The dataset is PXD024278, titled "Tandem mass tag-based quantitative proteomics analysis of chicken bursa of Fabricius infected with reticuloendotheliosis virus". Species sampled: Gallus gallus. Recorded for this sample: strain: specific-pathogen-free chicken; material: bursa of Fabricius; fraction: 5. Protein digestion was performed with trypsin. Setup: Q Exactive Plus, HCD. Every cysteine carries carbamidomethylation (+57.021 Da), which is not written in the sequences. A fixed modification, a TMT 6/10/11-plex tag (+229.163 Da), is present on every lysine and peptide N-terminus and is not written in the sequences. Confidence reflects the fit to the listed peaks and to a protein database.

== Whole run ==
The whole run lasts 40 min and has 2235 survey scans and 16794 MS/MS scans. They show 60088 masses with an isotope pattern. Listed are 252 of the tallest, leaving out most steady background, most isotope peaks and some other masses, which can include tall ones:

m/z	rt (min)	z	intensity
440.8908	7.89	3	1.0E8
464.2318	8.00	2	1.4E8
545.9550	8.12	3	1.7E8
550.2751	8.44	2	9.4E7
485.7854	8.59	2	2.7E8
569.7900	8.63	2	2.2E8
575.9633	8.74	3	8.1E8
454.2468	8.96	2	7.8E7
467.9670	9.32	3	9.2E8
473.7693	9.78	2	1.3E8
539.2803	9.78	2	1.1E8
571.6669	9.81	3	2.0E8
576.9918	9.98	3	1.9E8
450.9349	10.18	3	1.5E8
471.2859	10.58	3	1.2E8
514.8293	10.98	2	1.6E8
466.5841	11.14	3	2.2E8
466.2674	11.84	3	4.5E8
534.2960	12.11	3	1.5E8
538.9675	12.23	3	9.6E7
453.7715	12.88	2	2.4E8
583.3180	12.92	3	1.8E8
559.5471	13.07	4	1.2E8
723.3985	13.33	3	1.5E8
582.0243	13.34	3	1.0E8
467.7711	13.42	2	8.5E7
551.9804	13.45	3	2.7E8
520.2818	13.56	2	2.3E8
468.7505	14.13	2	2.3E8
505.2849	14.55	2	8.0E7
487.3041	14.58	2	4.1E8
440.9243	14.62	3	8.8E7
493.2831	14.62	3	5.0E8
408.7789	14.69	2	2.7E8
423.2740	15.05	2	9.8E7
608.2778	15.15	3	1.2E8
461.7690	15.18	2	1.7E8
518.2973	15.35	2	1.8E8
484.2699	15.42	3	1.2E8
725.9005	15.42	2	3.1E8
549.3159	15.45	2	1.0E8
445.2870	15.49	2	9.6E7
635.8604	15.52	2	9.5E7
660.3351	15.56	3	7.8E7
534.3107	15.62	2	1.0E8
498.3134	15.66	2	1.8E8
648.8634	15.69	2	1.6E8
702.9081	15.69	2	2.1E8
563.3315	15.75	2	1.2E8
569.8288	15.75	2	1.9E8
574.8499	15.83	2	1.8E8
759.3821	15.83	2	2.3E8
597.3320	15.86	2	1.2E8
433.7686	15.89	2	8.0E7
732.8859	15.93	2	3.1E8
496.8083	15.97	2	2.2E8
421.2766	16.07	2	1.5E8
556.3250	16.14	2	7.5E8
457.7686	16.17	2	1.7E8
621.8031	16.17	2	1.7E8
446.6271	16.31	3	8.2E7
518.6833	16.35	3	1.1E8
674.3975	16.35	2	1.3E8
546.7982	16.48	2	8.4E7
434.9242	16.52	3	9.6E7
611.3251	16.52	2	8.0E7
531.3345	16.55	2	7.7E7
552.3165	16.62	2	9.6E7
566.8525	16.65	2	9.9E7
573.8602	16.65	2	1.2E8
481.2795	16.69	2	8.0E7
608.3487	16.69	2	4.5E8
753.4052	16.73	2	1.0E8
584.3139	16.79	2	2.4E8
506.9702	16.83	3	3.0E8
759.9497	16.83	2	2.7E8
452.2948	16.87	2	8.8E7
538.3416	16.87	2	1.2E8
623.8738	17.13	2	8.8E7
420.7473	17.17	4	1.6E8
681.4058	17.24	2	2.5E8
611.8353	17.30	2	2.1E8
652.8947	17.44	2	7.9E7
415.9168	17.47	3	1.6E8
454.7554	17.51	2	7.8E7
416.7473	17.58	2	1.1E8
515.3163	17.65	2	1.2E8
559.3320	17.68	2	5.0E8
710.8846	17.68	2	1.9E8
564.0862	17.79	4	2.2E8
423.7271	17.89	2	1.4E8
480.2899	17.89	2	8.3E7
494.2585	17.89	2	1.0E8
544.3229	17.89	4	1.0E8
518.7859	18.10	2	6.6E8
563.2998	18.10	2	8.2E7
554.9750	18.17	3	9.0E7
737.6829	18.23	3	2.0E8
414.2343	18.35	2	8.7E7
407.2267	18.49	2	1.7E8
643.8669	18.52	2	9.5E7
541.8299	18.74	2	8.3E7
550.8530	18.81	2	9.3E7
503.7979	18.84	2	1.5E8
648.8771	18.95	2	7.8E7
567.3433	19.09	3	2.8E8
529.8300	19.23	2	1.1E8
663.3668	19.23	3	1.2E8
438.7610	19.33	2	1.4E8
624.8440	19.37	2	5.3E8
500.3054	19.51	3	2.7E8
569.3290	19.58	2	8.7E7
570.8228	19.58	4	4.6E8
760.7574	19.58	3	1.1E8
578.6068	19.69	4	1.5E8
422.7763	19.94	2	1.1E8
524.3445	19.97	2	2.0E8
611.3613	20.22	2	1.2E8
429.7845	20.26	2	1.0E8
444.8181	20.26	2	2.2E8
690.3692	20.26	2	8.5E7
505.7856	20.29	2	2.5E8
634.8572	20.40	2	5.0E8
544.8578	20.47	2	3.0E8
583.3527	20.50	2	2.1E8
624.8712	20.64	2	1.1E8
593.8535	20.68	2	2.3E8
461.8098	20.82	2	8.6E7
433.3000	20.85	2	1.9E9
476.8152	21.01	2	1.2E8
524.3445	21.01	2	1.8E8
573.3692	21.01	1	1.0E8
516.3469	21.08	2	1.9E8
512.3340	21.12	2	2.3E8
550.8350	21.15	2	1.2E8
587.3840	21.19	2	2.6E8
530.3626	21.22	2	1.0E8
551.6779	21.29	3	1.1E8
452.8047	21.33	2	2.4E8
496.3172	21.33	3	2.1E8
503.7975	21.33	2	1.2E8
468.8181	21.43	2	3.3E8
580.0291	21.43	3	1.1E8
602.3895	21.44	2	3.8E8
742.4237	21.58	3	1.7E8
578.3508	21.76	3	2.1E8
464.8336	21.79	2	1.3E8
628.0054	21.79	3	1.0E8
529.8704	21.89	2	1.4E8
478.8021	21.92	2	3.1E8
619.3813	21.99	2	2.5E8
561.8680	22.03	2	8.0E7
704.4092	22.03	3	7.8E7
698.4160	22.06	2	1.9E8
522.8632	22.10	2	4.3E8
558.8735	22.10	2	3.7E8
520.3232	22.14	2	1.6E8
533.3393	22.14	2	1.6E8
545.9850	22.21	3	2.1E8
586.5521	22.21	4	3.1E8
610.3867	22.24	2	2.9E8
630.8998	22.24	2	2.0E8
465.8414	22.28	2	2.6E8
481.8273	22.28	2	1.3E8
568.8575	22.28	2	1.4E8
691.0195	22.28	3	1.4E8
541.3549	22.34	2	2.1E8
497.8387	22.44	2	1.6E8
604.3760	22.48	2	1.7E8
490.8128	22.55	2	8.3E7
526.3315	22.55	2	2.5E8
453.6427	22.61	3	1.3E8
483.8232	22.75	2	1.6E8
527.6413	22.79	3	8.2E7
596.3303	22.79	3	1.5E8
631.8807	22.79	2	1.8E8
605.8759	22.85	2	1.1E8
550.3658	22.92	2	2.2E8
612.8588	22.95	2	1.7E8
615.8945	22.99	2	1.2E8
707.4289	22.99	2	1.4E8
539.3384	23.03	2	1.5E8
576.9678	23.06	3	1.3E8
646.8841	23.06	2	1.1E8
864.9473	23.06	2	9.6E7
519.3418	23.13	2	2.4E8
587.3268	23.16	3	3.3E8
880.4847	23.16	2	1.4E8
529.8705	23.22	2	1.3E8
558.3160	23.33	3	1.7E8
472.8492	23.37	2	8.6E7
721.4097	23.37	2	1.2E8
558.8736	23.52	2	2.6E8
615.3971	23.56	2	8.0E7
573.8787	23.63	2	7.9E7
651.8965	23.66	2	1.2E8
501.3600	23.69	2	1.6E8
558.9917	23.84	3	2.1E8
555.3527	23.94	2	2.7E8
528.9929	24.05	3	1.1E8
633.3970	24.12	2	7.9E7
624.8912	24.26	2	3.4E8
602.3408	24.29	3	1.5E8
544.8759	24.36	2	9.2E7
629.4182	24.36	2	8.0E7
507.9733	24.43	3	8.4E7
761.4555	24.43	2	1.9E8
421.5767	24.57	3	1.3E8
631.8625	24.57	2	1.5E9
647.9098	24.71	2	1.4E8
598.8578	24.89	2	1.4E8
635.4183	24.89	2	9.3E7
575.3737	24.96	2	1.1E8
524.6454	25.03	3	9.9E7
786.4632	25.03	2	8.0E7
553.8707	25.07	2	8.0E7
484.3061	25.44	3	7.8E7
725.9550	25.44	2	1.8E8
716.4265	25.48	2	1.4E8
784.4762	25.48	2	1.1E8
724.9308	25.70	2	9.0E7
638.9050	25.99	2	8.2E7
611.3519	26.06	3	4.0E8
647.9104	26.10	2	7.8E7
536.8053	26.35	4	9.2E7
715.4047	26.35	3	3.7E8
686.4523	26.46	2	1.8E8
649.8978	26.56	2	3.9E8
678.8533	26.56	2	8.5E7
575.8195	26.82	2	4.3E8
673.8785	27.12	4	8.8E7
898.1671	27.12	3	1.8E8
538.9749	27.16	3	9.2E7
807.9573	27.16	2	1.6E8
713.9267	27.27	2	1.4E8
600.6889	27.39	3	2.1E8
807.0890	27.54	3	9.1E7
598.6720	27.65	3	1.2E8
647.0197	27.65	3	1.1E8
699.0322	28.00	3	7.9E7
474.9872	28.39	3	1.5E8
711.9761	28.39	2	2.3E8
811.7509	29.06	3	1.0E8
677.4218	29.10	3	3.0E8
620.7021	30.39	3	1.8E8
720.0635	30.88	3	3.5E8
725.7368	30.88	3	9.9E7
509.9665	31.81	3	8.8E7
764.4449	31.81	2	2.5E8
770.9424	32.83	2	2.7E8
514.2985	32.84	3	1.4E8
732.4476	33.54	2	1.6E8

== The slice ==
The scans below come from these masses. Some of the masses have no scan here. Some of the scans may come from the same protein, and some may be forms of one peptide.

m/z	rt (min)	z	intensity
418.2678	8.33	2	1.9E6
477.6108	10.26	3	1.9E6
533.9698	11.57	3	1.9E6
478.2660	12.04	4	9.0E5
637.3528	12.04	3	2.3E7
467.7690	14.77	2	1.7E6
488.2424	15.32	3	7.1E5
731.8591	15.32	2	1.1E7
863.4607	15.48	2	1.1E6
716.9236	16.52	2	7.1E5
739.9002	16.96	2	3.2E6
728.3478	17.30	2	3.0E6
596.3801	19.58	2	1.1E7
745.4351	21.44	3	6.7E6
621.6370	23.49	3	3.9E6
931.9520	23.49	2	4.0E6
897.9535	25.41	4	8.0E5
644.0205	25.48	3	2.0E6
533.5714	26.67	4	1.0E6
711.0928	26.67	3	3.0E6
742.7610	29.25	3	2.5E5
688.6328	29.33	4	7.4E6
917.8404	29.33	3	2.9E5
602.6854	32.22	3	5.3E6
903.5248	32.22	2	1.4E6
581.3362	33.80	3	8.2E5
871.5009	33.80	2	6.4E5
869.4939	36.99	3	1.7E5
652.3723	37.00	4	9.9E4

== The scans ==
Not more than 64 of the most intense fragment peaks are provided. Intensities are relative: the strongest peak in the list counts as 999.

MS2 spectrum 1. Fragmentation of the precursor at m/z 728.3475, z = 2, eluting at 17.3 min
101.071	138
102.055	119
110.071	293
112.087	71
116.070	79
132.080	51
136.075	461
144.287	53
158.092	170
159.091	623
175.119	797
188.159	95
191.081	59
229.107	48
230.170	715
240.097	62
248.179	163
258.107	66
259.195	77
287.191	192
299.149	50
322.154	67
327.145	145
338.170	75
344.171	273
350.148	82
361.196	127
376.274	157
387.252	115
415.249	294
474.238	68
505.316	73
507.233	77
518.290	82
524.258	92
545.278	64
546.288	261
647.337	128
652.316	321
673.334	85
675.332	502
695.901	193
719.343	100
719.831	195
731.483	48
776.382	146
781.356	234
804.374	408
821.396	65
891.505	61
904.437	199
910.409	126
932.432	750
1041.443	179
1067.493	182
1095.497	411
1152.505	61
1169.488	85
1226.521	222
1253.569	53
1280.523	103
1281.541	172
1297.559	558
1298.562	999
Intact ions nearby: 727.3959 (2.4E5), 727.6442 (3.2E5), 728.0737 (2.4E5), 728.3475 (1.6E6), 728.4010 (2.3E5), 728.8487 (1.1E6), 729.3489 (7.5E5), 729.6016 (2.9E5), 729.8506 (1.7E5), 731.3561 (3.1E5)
Peptide: GQMEEQYWR, probability 0.99
From: WD repeat and HMG-box DNA-binding protein 1 (WDHD1, A0A1D5PDL4)
Ion assignments:
101.071,imm Q
102.055,imm E
112.087,imm R-NH3
136.075,imm Y
158.092,y1-NH3
159.091,imm W
175.119,y1
230.170,tag ion
240.097,int(EQ-H2O)
258.107,int(EQ)
259.195,a1
287.191,b1
322.154,int(YW-CO)
344.171,y2-NH3
350.148,int(YW)
361.196,y2
387.252,a2
415.249,b2
507.233,y3-NH3
518.290,a3
524.258,y3
546.288,b3
647.337,a4
652.316,y4
675.332,b4
719.343,p-H2O^2+
719.831,p-NH3^2+
776.382,a5
781.356,y5
804.374,b5
904.437,a6
910.409,y6
932.432,b6
1041.443,y7
1067.493,a7
1095.497,b7
1169.488,y8

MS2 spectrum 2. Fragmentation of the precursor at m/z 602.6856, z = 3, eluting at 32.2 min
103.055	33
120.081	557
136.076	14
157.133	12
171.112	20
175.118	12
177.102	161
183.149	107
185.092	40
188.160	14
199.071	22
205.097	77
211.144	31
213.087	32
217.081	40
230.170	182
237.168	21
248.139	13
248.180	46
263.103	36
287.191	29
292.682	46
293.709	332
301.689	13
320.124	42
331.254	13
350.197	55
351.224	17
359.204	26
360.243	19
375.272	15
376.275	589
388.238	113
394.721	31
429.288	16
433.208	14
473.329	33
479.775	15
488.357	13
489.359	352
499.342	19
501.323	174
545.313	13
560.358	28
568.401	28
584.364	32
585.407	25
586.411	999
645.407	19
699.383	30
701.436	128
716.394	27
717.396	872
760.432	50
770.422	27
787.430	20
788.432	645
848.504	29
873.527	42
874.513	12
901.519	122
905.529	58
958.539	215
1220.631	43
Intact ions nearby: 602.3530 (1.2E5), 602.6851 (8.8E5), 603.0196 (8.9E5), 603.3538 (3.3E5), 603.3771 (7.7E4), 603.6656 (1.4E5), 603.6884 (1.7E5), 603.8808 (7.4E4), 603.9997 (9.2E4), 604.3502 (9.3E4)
Peptide: GTITDALGFDPLK, probability 0.99
From: Annexin (ANXA11, A0A8V0Y3W6)
Ion assignments:
120.081,imm F
171.112,int(LG)
177.102,int(GF-CO)
183.149,int(PL-CO)
185.092,int(DP-CO)
199.071,int(TD-H2O)
205.097,int(GF)
211.144,int(PL)
213.087,int(DP)
217.081,int(TD)
230.170,tag ion
263.103,int(FD)
287.191,b1
293.709,y3^2+
320.124,int(GFD)
351.224,y4^2+
360.243,a2
376.275,y1
388.238,b2
433.208,int(LGFD)
473.329,a3
489.359,y2
501.323,b3
568.401,y3-H2O
584.364,b4-H2O
586.411,y3
699.383,b5-H2O
701.436,y4
717.396,b5
760.432,y12^2+
770.422,b6-H2O
788.432,b6
848.504,y5
873.527,a7
901.519,b7
905.529,y6
958.539,b8
1220.631,b10

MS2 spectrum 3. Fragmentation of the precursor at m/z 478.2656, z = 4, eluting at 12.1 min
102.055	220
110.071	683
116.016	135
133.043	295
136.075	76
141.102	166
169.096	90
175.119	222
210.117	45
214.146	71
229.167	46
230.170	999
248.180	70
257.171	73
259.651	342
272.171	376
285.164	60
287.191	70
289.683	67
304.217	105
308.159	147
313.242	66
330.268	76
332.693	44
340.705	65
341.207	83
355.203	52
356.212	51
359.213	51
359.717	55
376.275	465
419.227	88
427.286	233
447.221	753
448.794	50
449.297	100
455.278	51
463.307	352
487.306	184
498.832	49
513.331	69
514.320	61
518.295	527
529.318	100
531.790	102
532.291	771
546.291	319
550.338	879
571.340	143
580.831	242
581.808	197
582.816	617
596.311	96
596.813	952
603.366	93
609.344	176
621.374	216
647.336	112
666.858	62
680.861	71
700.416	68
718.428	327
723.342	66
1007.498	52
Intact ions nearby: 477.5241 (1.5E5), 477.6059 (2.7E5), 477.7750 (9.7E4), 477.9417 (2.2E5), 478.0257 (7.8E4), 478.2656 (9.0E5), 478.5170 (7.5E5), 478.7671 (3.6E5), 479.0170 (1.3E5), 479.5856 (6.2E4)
Peptide: GCVCKEPASSK, probability 0.99
From: Metallothionein (P68497)
Ion assignments:
102.055,imm E
133.043,imm C(cam)
141.102,int(PA-CO)
169.096,int(PA)
230.170,tag ion
287.191,b1
359.717,y5^2+
376.275,y1
419.227,a2
447.221,b2
463.307,y2
487.306,int(KE)
518.295,a3
532.291,b5^2+
546.291,b3
550.338,y3
596.813,b6^2+
603.366,y4-H2O
621.374,y4
647.336,int(CKE)
680.861,b8^2+
700.416,y5-H2O
718.428,y5

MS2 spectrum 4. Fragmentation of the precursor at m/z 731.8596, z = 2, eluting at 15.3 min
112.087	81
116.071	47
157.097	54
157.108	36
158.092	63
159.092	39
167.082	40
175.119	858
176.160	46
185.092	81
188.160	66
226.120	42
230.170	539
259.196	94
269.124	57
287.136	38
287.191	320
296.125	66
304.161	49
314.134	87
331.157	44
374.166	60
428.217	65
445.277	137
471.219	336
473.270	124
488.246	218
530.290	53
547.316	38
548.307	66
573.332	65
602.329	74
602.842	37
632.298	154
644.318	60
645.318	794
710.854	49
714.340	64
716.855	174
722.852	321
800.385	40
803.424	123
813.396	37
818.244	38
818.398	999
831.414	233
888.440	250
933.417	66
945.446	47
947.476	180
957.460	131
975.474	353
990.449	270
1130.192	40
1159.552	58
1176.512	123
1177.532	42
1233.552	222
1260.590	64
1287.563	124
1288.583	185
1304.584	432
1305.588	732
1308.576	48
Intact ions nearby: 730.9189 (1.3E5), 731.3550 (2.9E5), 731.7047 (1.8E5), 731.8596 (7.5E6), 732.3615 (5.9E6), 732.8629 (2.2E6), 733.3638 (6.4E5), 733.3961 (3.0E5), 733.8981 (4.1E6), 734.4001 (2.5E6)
Peptide: GWGDSVGSPSER, probability 0.99
From: Lysophosphatidylserine lipase ABHD12 (ABHD12, Q5ZIN0)
Ion assignments:
112.087,imm R-NH3
157.097,int(VG)
157.108,y1-H2O
158.092,y1-NH3
159.092,imm W
167.082,int(SP-H2O)
175.119,y1
185.092,int(SP)
230.170,tag ion
259.196,a1
287.136,y2-NH3
287.191,b1
296.125,int(PSE-H2O)
304.161,y2
314.134,int(PSE)
374.166,y3-NH3
445.277,a2
471.219,y4-NH3
473.270,b2
488.246,y4
530.290,b3
632.298,y6
645.318,b4
714.340,b5-H2O
722.852,p-H2O^2+
800.385,y8-H2O
803.424,a6
813.396,b6-H2O
818.398,y8
831.414,b6
888.440,b7
933.417,y9
947.476,a8
957.460,b8-H2O
975.474,b8
990.449,y10
1159.552,b10
1176.512,y11
1288.583,b11

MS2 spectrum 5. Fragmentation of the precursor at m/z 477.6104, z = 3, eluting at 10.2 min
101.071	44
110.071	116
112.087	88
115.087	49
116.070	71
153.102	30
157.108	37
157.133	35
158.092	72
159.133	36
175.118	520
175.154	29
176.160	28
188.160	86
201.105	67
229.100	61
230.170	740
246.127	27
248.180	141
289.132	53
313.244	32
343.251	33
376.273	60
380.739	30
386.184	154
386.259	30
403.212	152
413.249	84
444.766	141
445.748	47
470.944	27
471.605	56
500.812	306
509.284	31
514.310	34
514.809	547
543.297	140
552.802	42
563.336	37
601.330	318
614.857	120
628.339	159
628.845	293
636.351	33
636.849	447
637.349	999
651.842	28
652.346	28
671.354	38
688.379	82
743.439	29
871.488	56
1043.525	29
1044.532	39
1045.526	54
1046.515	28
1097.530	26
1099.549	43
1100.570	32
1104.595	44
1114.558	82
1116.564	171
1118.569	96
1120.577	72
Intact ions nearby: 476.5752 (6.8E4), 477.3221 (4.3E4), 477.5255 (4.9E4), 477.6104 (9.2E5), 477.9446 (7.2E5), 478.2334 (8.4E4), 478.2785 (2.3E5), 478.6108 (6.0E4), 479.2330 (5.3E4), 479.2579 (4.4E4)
Peptide: PSEQKPMR, probability 0.99
From: WD repeat and HMG-box DNA-binding protein 1 (WDHD1, A0A1D5PDL4)
Ion assignments:
101.071,imm Q
112.087,imm R-NH3
157.108,y1-H2O
158.092,y1-NH3
175.118,y1
230.170,tag ion
289.132,y2-NH3
380.739,y4^2+
386.184,y3-NH3
386.259,a2
403.212,y3
444.766,y5^2+
471.605,p-H2O^3+
509.284,y6^2+
514.809,b5^2+
543.297,b3
552.802,y7^2+
563.336,b6^2+
628.845,b7^2+
671.354,b4
743.439,y4-NH3
871.488,y5-NH3
1104.595,y7

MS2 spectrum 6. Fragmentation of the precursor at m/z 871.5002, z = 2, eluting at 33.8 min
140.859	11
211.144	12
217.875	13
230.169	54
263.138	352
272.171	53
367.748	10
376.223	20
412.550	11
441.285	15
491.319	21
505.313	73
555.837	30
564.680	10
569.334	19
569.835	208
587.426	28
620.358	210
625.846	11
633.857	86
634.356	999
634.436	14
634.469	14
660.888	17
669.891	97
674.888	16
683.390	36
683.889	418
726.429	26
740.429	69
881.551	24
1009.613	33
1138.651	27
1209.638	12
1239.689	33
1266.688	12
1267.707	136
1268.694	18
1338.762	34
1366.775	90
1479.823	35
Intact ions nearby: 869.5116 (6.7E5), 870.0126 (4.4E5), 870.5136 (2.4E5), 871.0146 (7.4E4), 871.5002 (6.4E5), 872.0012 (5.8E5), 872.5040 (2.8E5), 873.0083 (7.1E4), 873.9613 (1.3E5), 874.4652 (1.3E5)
Peptide: KFFQEEVLPF, probability 0.99
From: Long-chain specific acyl-CoA dehydrogenase, mitochondrial (RCJMB04_19o8, Q5ZJ93)
Ion assignments:
211.144,int(LP)
230.169,tag ion
263.138,y2
376.223,y3
569.835,b5^2+
587.426,b1
625.846,b6-NH3^2+
634.356,b6^2+
674.888,b7-H2O^2+
683.889,b7^2+
740.429,b8^2+
881.551,b3
1009.613,b4
1138.651,b5
1267.707,b6
1366.775,b7

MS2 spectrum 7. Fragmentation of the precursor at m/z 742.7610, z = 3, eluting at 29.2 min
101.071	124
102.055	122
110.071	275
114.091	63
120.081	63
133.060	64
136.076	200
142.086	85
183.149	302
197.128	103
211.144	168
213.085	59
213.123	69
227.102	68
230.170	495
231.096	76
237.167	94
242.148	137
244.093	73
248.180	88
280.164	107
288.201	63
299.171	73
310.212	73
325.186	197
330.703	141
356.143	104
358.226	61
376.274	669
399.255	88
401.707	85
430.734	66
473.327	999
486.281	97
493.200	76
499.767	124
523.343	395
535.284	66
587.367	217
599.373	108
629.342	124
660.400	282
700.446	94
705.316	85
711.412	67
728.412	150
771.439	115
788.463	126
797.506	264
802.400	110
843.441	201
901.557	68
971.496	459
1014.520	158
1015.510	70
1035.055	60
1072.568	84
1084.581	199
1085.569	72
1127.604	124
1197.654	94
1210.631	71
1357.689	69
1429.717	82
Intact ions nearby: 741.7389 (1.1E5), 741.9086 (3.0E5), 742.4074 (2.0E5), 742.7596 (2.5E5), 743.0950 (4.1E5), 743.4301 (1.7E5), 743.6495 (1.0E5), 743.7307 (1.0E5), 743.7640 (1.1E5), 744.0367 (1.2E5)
Peptide: QQLEDQILQLQHFK, probability 0.99
From: PALM2-AKAP2 fusion (PALM2AKAP2, A0A8V0Y1U2)
Ion assignments:
101.071,imm Q
102.055,imm E
110.071,imm H
120.081,imm F
230.170,tag ion
330.703,y3^2+
358.226,b1
376.274,y1
486.281,b2
523.343,y2
599.373,b3
660.400,y3
728.412,b4
771.439,y4-NH3
788.463,y4
843.441,b5
901.557,y5
971.496,b6
1084.581,b7
1197.654,b8

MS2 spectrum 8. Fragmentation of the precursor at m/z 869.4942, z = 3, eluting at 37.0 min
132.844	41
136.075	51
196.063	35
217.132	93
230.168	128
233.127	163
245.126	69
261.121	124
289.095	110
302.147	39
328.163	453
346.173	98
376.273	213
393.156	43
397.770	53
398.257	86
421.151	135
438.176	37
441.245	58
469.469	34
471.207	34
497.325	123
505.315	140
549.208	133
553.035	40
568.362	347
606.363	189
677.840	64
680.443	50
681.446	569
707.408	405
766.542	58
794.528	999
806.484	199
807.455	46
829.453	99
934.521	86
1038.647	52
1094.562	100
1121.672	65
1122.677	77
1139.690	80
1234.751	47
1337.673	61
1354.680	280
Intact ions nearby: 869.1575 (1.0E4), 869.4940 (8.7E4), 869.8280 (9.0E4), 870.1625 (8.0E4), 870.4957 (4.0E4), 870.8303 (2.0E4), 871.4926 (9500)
Peptide: PAVAILPFTLPYCQVTTEK, probability 0.99
From: WD repeat and HMG-box DNA-binding protein 1 (WDHD1, A0A1D5PDL4)
Ion assignments:
136.075,imm Y
217.132,int(PF-CO)
230.168,tag ion
233.127,int(PY-CO)
245.126,int(PF)
261.121,int(PY)
289.095,int(CQ)
328.163,int(PFT-H2O)
346.173,int(PFT)
376.273,y1
398.257,b2
421.151,int(PYC)
497.325,b3
505.315,y2
549.208,int(PYCQ)
568.362,b4
606.363,y3
677.840,y9^2+
681.446,b5
707.408,y4
794.528,b6
806.484,y5
1038.647,b8
1094.562,y7
1139.690,b9
1354.680,y9

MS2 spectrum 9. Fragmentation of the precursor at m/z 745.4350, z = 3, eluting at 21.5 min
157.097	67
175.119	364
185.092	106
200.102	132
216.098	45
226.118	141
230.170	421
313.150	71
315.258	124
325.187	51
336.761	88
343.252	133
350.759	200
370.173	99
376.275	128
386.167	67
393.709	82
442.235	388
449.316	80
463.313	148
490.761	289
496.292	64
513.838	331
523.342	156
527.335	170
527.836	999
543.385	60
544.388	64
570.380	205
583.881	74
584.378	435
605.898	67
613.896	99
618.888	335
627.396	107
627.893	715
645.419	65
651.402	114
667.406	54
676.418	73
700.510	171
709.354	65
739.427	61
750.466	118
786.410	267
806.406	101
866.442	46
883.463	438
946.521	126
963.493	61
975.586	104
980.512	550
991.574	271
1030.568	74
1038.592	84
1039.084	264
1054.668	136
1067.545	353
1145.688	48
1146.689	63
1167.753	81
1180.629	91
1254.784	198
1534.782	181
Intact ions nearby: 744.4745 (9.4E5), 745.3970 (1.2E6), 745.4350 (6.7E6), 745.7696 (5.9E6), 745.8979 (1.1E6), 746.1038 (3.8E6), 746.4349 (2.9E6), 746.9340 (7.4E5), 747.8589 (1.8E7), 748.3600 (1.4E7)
Peptide: IKPQEISPPPTANLDR, probability 0.99
From: Focal adhesion kinase 1 (PTK2, Q00944)
Ion assignments:
157.097,int(SP-CO)
175.119,y1
185.092,int(SP)
226.118,int(PQ)
230.170,tag ion
315.258,a1
343.252,b1
350.759,b2^2+
393.709,y7^2+
442.235,y8^2+
463.313,b4^2+
490.761,y9^2+
527.836,b5^2+
584.378,b6^2+
618.888,b7-H2O^2+
627.893,b7^2+
676.418,b8^2+
700.510,b2
739.427,p-H2O^3+
786.410,y7
866.442,y8-NH3
883.463,y8
946.521,y15^2+
963.493,y9-NH3
980.512,y9
1054.668,b5
1067.545,y10
1167.753,b6
1180.629,y11
1254.784,b7
1534.782,y14

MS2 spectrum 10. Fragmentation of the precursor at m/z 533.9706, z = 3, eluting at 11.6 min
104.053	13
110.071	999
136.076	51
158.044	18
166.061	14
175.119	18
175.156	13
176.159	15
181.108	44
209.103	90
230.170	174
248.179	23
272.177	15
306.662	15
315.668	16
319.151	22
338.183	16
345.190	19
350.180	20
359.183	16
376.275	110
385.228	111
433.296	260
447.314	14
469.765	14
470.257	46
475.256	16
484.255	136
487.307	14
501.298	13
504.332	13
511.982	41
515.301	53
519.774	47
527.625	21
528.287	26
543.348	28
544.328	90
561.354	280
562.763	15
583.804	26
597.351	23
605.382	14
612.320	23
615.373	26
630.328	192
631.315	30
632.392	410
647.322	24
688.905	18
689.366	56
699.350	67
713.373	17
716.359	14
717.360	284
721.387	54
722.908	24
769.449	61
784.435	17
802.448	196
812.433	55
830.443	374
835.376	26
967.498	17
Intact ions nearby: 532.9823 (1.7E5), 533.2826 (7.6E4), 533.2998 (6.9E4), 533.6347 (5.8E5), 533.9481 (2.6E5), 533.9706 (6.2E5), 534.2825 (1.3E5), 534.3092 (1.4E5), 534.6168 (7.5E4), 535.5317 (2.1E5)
Peptide: SRAPQLHLEYR selected as M+1, probability 0.45 or AFLFGNDTQK selected as M+1, probability 0.05
From: Casein kinase I isoform gamma-1 (CSNK1G1, Q5ZJS0), if the peptide is right
Ion assignments, taking the likeliest candidate:
110.071,imm H
136.076,imm Y
175.119,y1
230.170,tag ion
338.183,y2
350.180,y5-H2O^2+
359.183,y5^2+
385.228,b5^2+
501.298,b7-H2O^2+
519.774,y8-NH3^2+
527.625,p-H2O^3+
528.287,y8^2+
699.350,y5-H2O
717.360,y5
769.449,b5
812.433,y6-H2O
830.443,y6

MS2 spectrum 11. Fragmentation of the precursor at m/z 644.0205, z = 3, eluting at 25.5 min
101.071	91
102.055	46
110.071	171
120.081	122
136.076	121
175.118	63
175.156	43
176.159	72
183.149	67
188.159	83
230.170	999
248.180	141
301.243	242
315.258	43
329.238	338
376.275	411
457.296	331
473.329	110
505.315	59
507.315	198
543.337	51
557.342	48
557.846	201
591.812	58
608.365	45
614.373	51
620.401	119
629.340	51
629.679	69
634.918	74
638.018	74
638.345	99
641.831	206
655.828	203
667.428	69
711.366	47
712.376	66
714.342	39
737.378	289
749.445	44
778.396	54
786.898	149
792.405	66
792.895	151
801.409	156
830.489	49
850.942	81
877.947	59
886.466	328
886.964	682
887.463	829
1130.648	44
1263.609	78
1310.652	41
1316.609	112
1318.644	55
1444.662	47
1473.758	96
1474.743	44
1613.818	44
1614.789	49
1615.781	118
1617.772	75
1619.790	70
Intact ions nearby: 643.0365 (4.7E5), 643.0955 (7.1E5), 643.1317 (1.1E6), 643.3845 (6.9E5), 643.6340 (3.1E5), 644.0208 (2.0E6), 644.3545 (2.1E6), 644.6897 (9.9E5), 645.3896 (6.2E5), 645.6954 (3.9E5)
Peptide: VQPIYGGTNEIMK with a sodium ion in place of a proton (+21.982 Da) (unlocalised), probability 0.90
From: Long-chain specific acyl-CoA dehydrogenase, mitochondrial (RCJMB04_19o8, Q5ZJ93)
Ion assignments:
101.071,imm Q
136.076,imm Y
230.170,tag ion
301.243,a1
329.238,b1
376.275,y1
457.296,b2
507.315,y2
620.401,y3
638.018,p-H2O^3+
638.345,p-NH3^3+
667.428,b4
737.378,y11^2+
792.405,y12-H2O^2+
792.895,y12-NH3^2+
801.409,y12^2+
830.489,b5
1263.609,y9
1310.652,b10
1473.758,y11

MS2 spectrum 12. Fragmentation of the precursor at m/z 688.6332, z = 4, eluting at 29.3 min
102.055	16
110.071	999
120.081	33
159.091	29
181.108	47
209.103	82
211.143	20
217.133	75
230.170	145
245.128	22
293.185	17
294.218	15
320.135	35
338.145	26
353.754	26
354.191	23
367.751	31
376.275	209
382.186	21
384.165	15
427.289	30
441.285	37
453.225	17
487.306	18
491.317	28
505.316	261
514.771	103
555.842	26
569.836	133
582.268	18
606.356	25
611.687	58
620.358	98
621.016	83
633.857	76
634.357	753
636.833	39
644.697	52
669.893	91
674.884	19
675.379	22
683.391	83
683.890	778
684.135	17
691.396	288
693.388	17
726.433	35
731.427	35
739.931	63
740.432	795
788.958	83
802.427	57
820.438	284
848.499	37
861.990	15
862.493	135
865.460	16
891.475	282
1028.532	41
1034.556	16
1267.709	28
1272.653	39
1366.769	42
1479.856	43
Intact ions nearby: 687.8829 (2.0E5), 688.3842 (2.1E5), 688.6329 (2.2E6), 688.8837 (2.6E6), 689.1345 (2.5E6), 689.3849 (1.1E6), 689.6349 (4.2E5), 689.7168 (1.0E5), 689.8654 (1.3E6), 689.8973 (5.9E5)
Relative to scan 6, the neutral mass is about 1009.52 Da heavier. Shared peaks include scan 6's b5^2+, b6, b6^2+, b7, b7^2+ and b8^2+. Shifted by that mass: that scan's y2 to 1272.653 (y8 here).
Peptide: KFFQEEVLPFHAEWEK, probability 0.99
From: Long-chain specific acyl-CoA dehydrogenase, mitochondrial (RCJMB04_19o8, Q5ZJ93)
Ion assignments:
102.055,imm E
110.071,imm H
120.081,imm F
159.091,imm W
181.108,int(HA-CO)
209.103,int(HA)
211.143,int(LP)
217.133,int(PF-CO)
230.170,tag ion
245.128,int(PF)
294.218,b1^2+
320.135,int(HAE-H2O)
338.145,int(HAE)
367.751,b2^2+
376.275,y1
382.186,int(PFH)
441.285,b3^2+
453.225,int(PFHA)
487.306,y2-H2O
505.316,y2
514.771,y6^2+
569.836,b5^2+
582.268,int(PFHAE)
621.016,b11^3+
634.357,b6^2+
636.833,y8^2+
644.697,b12^3+
674.884,b7-H2O^2+
675.379,b7-NH3^2+
683.890,b7^2+
684.135,p-H2O^4+
691.396,y3
731.427,b8-H2O^2+
740.432,b8^2+
788.958,b9^2+
802.427,y4-H2O
820.438,y4
862.493,b10^2+
891.475,y5
1028.532,y6
1267.709,b6
1272.653,y8
1366.769,b7
1479.856,b8

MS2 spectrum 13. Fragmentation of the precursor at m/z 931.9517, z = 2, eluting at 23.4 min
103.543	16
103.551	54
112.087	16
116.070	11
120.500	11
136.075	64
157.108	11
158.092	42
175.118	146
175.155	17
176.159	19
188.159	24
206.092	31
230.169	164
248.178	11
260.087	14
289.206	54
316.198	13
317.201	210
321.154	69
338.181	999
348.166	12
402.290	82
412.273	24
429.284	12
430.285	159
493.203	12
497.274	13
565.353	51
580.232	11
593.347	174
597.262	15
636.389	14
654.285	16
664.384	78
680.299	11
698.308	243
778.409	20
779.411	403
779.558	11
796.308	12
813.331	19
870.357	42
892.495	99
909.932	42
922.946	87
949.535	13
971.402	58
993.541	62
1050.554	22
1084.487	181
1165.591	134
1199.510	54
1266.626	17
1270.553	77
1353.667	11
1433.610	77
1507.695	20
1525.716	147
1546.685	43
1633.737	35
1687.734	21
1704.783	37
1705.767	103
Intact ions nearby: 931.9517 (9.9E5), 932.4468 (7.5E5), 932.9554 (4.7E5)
Peptide: SLYADITGDTSGDYR, probability 0.99
From: Annexin (ANXA11, A0A8V0Y3W6)
Ion assignments:
112.087,imm R-NH3
136.075,imm Y
157.108,y1-H2O
158.092,y1-NH3
175.118,y1
230.169,tag ion
260.087,int(SGD)
289.206,a1
317.201,b1
321.154,y2-NH3
338.181,y2
402.290,a2
412.273,b2-H2O
430.285,b2
493.203,y4-NH3
565.353,a3
580.232,y5-NH3
593.347,b3
597.262,y5
636.389,a4
664.384,b4
680.299,y6-H2O
698.308,y6
779.411,b5
796.308,y7-NH3
813.331,y7
870.357,y8
892.495,b6
922.946,p-H2O^2+
971.402,y9
993.541,b7
1050.554,b8
1084.487,y10
1165.591,b9
1199.510,y11
1266.626,b10
1270.553,y12
1353.667,b11
1433.610,y13
1507.695,b13-H2O
1525.716,b13
1546.685,y14

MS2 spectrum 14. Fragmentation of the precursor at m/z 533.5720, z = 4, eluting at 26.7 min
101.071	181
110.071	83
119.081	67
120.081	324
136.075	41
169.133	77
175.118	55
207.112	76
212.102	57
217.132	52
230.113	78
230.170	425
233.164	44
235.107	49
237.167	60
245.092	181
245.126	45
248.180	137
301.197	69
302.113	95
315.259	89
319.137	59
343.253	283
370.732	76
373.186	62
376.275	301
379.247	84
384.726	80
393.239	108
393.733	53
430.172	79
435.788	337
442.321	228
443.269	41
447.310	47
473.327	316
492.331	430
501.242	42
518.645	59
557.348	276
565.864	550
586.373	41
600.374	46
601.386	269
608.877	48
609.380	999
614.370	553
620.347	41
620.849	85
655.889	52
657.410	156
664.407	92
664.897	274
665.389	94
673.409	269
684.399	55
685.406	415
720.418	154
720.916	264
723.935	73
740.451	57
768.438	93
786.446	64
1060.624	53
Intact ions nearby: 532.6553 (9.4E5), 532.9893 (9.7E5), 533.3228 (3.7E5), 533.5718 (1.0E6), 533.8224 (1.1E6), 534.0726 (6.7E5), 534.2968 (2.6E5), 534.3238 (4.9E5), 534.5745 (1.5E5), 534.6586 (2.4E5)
Peptide: LVN[Deamidated]GATQSFIIRPQK, probability 0.98
From: Focal adhesion kinase 1 (PTK2, Q00944)
Ion assignments:
101.071,imm Q
120.081,imm F
207.112,int(SF-CO)
212.102,int(TQ-H2O)
230.113,int(TQ)
230.170,tag ion
235.107,int(SF)
301.197,y3^2+
315.259,a1
343.253,b1
370.732,y4-NH3^2+
376.275,y1
379.247,y4^2+
435.788,y5^2+
442.321,b2
492.331,y6^2+
557.348,b3
565.864,y7^2+
586.373,a4
600.374,y8-H2O^2+
601.386,y3
609.380,y8^2+
614.370,b4
657.410,a5
664.407,y9-H2O^2+
664.897,y9-NH3^2+
673.409,y9^2+
685.406,b5
723.935,y10^2+
768.438,b6-H2O
786.446,b6

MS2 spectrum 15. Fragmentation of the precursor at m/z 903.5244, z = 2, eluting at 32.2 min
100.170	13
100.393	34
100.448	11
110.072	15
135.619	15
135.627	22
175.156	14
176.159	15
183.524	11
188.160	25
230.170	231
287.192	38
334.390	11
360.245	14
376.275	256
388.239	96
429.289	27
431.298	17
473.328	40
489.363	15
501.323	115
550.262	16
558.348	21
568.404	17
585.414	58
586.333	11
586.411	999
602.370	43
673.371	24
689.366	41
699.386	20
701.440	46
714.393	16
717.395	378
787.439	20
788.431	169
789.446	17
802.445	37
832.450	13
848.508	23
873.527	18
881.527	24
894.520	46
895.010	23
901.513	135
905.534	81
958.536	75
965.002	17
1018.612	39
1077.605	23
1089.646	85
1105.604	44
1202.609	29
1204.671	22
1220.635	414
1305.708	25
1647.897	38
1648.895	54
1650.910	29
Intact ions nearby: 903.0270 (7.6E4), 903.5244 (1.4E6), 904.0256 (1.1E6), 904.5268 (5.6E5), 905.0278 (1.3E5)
The same neutral mass as scan 2, at another charge and at about the same time. Shared peaks include that scan's b8, b10, y1, y2, y3, y4, y5 and y6.
Peptide: GTITDALGFDPLK, probability 0.99
From: Annexin (ANXA11, A0A8V0Y3W6)
Ion assignments:
230.170,tag ion
287.192,b1
360.245,a2
376.275,y1
388.239,b2
473.328,a3
489.363,y2
501.323,b3
568.404,y3-H2O
586.411,y3
602.370,b4
699.386,b5-H2O
701.440,y4
717.395,b5
788.431,b6
848.508,y5
873.527,a7
894.520,p-H2O^2+
895.010,p-NH3^2+
901.513,b7
905.534,y6
958.536,b8
1018.612,y7
1077.605,a9
1089.646,y8
1105.604,b9
1202.609,b10-H2O
1204.671,y9
1220.635,b10
1305.708,y10

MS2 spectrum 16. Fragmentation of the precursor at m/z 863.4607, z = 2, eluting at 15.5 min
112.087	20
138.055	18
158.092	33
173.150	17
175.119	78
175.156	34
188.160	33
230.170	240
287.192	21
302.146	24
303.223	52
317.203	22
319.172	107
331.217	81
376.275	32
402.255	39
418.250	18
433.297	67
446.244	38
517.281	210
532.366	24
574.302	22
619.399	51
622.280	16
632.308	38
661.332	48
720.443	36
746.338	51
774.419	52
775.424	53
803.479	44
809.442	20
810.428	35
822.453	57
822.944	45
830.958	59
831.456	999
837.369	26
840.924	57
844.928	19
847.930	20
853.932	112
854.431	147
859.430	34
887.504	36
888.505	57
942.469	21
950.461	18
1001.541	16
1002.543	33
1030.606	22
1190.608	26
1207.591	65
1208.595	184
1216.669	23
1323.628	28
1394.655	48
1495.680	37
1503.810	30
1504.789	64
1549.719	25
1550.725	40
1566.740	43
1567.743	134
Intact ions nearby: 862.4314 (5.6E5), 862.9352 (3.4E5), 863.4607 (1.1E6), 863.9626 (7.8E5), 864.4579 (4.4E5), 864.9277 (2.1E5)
Peptide: SEGENIM[Oxidation]TSVGK, probability 0.90
From: Coatomer subunit delta (ARCN1, Q5ZL57)
Ion assignments:
230.170,tag ion
317.203,b1
376.275,y1
418.250,a2
433.297,y2
446.244,b2
532.366,y3
619.399,y4
632.308,b4
720.443,y5
803.479,y6-CH4SO
831.456,p-CH4SO^2+
859.430,b6
942.469,b7-CH4SO
1030.606,y8-CH4SO
1216.669,y10-CH4SO
Likely interfering peptide: TADGSLLNTSSEGSR, charge 2, m/z 862.44; its peaks: y1 175.119, y3 319.172, b2 402.255, b3 517.281, b4 574.302, y6 622.280, b5 661.332, b6 774.419, y8 837.369, b7 887.504, b8 1001.541, y12 1207.591

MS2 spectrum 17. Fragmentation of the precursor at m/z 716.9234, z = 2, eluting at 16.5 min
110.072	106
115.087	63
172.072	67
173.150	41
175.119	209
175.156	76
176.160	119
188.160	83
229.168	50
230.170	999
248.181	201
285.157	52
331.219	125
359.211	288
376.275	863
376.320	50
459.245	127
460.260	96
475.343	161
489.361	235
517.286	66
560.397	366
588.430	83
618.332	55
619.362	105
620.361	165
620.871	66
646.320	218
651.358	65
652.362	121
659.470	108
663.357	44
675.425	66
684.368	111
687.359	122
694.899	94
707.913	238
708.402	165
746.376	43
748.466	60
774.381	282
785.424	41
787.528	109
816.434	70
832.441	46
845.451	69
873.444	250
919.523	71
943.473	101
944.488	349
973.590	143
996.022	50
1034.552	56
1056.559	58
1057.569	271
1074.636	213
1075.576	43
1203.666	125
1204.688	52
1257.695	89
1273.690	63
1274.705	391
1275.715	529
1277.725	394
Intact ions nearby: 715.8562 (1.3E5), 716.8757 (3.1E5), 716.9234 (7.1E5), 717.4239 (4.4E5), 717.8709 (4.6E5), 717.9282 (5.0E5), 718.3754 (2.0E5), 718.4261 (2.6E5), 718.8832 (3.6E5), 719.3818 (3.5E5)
Peptide: ETGEQVAIK, probability 0.99
From: Protein kinase domain-containing protein (RCJMB04_29g15, Q5ZI83)
Ion assignments:
230.170,tag ion
331.219,a1
359.211,b1
376.275,y1
460.260,b2
489.361,y2
517.286,b3
560.397,y3
618.332,a4
646.320,b4
659.470,y4
707.913,p-H2O^2+
708.402,p-NH3^2+
774.381,b5
787.528,y5
845.451,a6
873.444,b6
944.488,b7
973.590,y7
1057.569,b8
1074.636,y8

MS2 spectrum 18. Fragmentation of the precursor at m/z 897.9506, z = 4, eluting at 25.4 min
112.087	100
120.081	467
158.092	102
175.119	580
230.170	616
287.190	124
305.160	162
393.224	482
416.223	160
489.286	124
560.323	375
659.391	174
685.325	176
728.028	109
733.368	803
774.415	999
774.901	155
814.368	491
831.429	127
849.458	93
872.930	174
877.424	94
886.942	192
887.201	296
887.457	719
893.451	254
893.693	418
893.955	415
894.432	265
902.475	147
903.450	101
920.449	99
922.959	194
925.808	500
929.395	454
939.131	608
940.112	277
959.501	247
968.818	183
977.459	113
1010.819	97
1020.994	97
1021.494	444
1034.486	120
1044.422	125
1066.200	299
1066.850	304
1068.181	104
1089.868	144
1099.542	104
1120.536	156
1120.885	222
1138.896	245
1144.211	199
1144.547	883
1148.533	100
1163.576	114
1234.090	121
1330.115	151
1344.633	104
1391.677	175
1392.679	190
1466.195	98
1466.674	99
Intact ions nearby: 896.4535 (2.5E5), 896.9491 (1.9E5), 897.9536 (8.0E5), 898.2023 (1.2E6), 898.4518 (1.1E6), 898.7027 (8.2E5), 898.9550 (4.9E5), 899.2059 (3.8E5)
Peptide: GTTAVDGAGFGIDRPAELTKEDDEYEAFR, probability 0.99
From: SURP and G-patch domain-containing protein 1 (SUGP1, A0A8V1AGU6)
Ion assignments:
112.087,imm R-NH3
120.081,imm F
158.092,y1-NH3
175.119,y1
230.170,tag ion
287.190,b1
305.160,y2-NH3
393.224,y3
489.286,b3
560.323,b4
659.391,b5
685.325,y5
733.368,y16^3+
774.415,b6
814.368,y6
831.429,b7
849.458,b16-H2O^2+
872.930,y12^2+
877.424,y20^3+
887.457,b22^3+
893.451,p-H2O^4+
893.693,p-NH3^4+
902.475,b8
922.959,b17^2+
925.808,b23^3+
929.395,y7
939.131,y23^3+
959.501,b9
968.818,b24^3+
977.459,y24^3+
1021.494,y15^2+
1044.422,y8
1066.200,b26^3+
1089.868,b27^3+
1099.542,y16^2+
1138.896,b28^3+
1148.533,y17-NH3^2+
1163.576,b11
1391.677,b13
1392.679,b13 M+1

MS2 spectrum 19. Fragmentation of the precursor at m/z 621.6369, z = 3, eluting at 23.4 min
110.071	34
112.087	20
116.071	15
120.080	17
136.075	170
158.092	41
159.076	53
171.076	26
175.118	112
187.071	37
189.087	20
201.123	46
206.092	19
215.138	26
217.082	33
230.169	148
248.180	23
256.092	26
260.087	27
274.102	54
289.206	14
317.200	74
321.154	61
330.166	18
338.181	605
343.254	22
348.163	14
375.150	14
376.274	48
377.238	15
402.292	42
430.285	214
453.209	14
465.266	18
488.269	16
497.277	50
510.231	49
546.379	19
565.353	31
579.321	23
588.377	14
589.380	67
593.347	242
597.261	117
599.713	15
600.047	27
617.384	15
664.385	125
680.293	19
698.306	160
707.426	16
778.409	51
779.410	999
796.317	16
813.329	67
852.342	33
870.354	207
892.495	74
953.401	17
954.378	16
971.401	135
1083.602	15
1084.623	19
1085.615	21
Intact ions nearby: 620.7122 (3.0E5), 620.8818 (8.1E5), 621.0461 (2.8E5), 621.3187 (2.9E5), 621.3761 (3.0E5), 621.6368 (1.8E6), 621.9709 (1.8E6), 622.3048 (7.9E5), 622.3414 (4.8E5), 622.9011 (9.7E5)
Same neutral mass as scan 13, at another charge and at about the same time. Recurring here: scan 13's b6, y1, y2, y5, y6, y7, y8 and y9.
Peptide: SLYADITGDTSGDYR, probability 0.99
From: Annexin (ANXA11, A0A8V0Y3W6)
Ion assignments:
112.087,imm R-NH3
136.075,imm Y
158.092,y1-NH3
159.076,int(TG)
171.076,int(TS-H2O)
175.118,y1
187.071,int(AD)
189.087,int(TS)
215.138,int(IT)
217.082,int(DT)
230.169,tag ion
256.092,int(TGD-H2O)
260.087,int(SGD)
274.102,int(TGD)
289.206,a1
317.200,b1
321.154,y2-NH3
330.166,int(DIT)
338.181,y2
375.150,int(TGDT)
402.292,a2
430.285,b2
453.209,y3
510.231,y4
565.353,a3
593.347,b3
597.261,y5
664.385,b4
680.293,y6-H2O
698.306,y6
779.410,b5
796.317,y7-NH3
813.329,y7
852.342,y8-H2O
870.354,y8
892.495,b6
953.401,y9-H2O
954.378,y9-NH3
971.401,y9

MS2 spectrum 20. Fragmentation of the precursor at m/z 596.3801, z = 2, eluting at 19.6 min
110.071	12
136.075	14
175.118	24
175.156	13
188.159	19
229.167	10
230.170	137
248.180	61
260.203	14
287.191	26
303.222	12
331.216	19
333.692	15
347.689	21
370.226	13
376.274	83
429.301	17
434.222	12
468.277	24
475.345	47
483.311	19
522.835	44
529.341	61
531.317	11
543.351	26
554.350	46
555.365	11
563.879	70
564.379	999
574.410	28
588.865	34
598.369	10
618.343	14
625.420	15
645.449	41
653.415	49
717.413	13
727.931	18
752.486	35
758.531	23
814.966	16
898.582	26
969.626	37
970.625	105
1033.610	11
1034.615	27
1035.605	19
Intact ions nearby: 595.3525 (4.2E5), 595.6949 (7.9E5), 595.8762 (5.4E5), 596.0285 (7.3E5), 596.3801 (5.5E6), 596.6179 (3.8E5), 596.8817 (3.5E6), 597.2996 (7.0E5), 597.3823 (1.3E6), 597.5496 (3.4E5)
Peptide: GM[Oxidation]LAVVK, probability 0.90
From: Annexin (ANXA11, A0A8V0Y3W6)
Ion assignments:
230.170,tag ion
287.191,b1
370.226,b2-CH4SO
376.274,y1
434.222,b2
475.345,y2
483.311,b3-CH4SO
554.350,b4-CH4SO
564.379,p-CH4SO^2+
574.410,y3
618.343,b4
645.449,y4
653.415,b5-CH4SO
717.413,b5
752.486,b6-CH4SO
758.531,y5

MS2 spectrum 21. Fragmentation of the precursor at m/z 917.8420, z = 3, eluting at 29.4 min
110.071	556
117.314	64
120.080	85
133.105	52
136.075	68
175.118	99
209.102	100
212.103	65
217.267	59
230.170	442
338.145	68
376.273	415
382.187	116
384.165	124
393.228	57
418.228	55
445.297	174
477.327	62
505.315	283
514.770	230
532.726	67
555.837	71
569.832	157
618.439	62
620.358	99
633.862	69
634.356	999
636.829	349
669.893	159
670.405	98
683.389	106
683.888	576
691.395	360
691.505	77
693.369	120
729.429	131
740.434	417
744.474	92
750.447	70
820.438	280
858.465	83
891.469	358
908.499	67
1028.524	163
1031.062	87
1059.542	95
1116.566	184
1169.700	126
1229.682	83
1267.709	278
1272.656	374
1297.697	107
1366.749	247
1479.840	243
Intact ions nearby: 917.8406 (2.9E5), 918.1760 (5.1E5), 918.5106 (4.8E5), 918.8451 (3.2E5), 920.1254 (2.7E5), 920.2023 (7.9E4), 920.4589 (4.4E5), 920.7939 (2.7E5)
Same neutral mass as scan 12, in a different charge state and at about the same time. Shared peaks include scan 12's y2, y3, y4, y5, y6, y6^2+, y8 and y8^2+.
Peptide: KFFQEEVLPFHAEWEK, probability 0.99
From: Long-chain specific acyl-CoA dehydrogenase, mitochondrial (RCJMB04_19o8, Q5ZJ93)
Ion assignments:
110.071,imm H
120.080,imm F
209.102,int(HA)
230.170,tag ion
338.145,int(HAE)
376.273,y1
382.187,int(PFH)
505.315,y2
514.770,y6^2+
569.832,b5^2+
634.356,b6^2+
636.829,y8^2+
683.888,b7^2+
691.395,y3
693.369,y9^2+
740.434,b8^2+
820.438,y4
891.469,y5
1028.524,y6
1031.062,b13^2+
1267.709,b6
1272.656,y8
1366.749,b7
1479.840,b8

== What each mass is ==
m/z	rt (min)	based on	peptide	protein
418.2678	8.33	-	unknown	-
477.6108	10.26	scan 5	PSEQKPMR	WDHD1
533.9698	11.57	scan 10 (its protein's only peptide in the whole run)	SRAPQLHLEYR selected as M+1 (only a guess)	CSNK1G1, if the peptide is right (rests on one peptide)
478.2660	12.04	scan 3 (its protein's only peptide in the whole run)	GCVCKEPASSK	Metallothionein (P68497) (rests on one peptide)
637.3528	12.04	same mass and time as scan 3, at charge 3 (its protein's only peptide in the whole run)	GCVCKEPASSK	Metallothionein (P68497) (rests on one peptide)
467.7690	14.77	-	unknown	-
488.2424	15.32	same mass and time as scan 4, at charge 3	GWGDSVGSPSER	ABHD12
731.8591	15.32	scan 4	GWGDSVGSPSER	ABHD12
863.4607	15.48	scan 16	SEGENIM[Oxidation]TSVGK	ARCN1
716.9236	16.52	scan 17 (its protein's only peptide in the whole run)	ETGEQVAIK	Protein kinase domain-containing protein (Q5ZI83) (rests on one peptide)
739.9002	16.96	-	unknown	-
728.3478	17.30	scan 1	GQMEEQYWR	WDHD1
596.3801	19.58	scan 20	GM[Oxidation]LAVVK	ANXA11
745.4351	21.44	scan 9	IKPQEISPPPTANLDR	PTK2
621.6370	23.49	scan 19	SLYADITGDTSGDYR	ANXA11
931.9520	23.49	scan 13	SLYADITGDTSGDYR	ANXA11
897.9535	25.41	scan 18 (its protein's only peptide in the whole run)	GTTAVDGAGFGIDRPAELTKEDDEYEAFR	SUGP1 (rests on one peptide)
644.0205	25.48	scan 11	VQPIYGGTNEIMK, carrying a sodium ion in place of a proton (+21.982 Da) at an undetermined site	Long-chain specific acyl-CoA dehydrogenase, mitochondrial (Q5ZJ93)
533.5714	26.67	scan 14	LVN[Deamidated]GATQSFIIRPQK	PTK2
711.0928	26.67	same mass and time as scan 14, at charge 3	LVN[Deamidated]GATQSFIIRPQK	PTK2
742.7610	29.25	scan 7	QQLEDQILQLQHFK	PALM2AKAP2
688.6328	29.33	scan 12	KFFQEEVLPFHAEWEK	Long-chain specific acyl-CoA dehydrogenase, mitochondrial (Q5ZJ93)
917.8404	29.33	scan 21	KFFQEEVLPFHAEWEK	Long-chain specific acyl-CoA dehydrogenase, mitochondrial (Q5ZJ93)
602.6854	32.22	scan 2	GTITDALGFDPLK	ANXA11
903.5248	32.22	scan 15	GTITDALGFDPLK	ANXA11
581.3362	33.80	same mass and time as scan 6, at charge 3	KFFQEEVLPF	Long-chain specific acyl-CoA dehydrogenase, mitochondrial (Q5ZJ93)
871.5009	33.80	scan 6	KFFQEEVLPF	Long-chain specific acyl-CoA dehydrogenase, mitochondrial (Q5ZJ93)
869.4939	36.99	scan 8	PAVAILPFTLPYCQVTTEK	WDHD1
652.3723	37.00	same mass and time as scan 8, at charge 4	PAVAILPFTLPYCQVTTEK	WDHD1

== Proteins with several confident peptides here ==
- Scans 1, 5 and 8: 3 peptides of WD repeat and HMG-box DNA-binding protein 1 (WDHD1, A0A1D5PDL4). These scans cover residues 2-9 and 698-725 of its 1123 residues.
- Scans 2, 13, 15, 19 and 20: 3 peptides of Annexin (ANXA11, A0A8V0Y3W6). These scans cover residues 221-233, 450-456 and 509-523 of its 534 residues.
- Scans 6, 11, 12 and 21: 3 peptides of Long-chain specific acyl-CoA dehydrogenase, mitochondrial (RCJMB04_19o8, Q5ZJ93). These scans cover residues 67-82 and 408-420 of its 431 residues.
- Scans 9 and 14: 2 peptides of Focal adhesion kinase 1 (PTK2, Q00944). These scans cover residues 350-364 and 905-920 of its 1053 residues.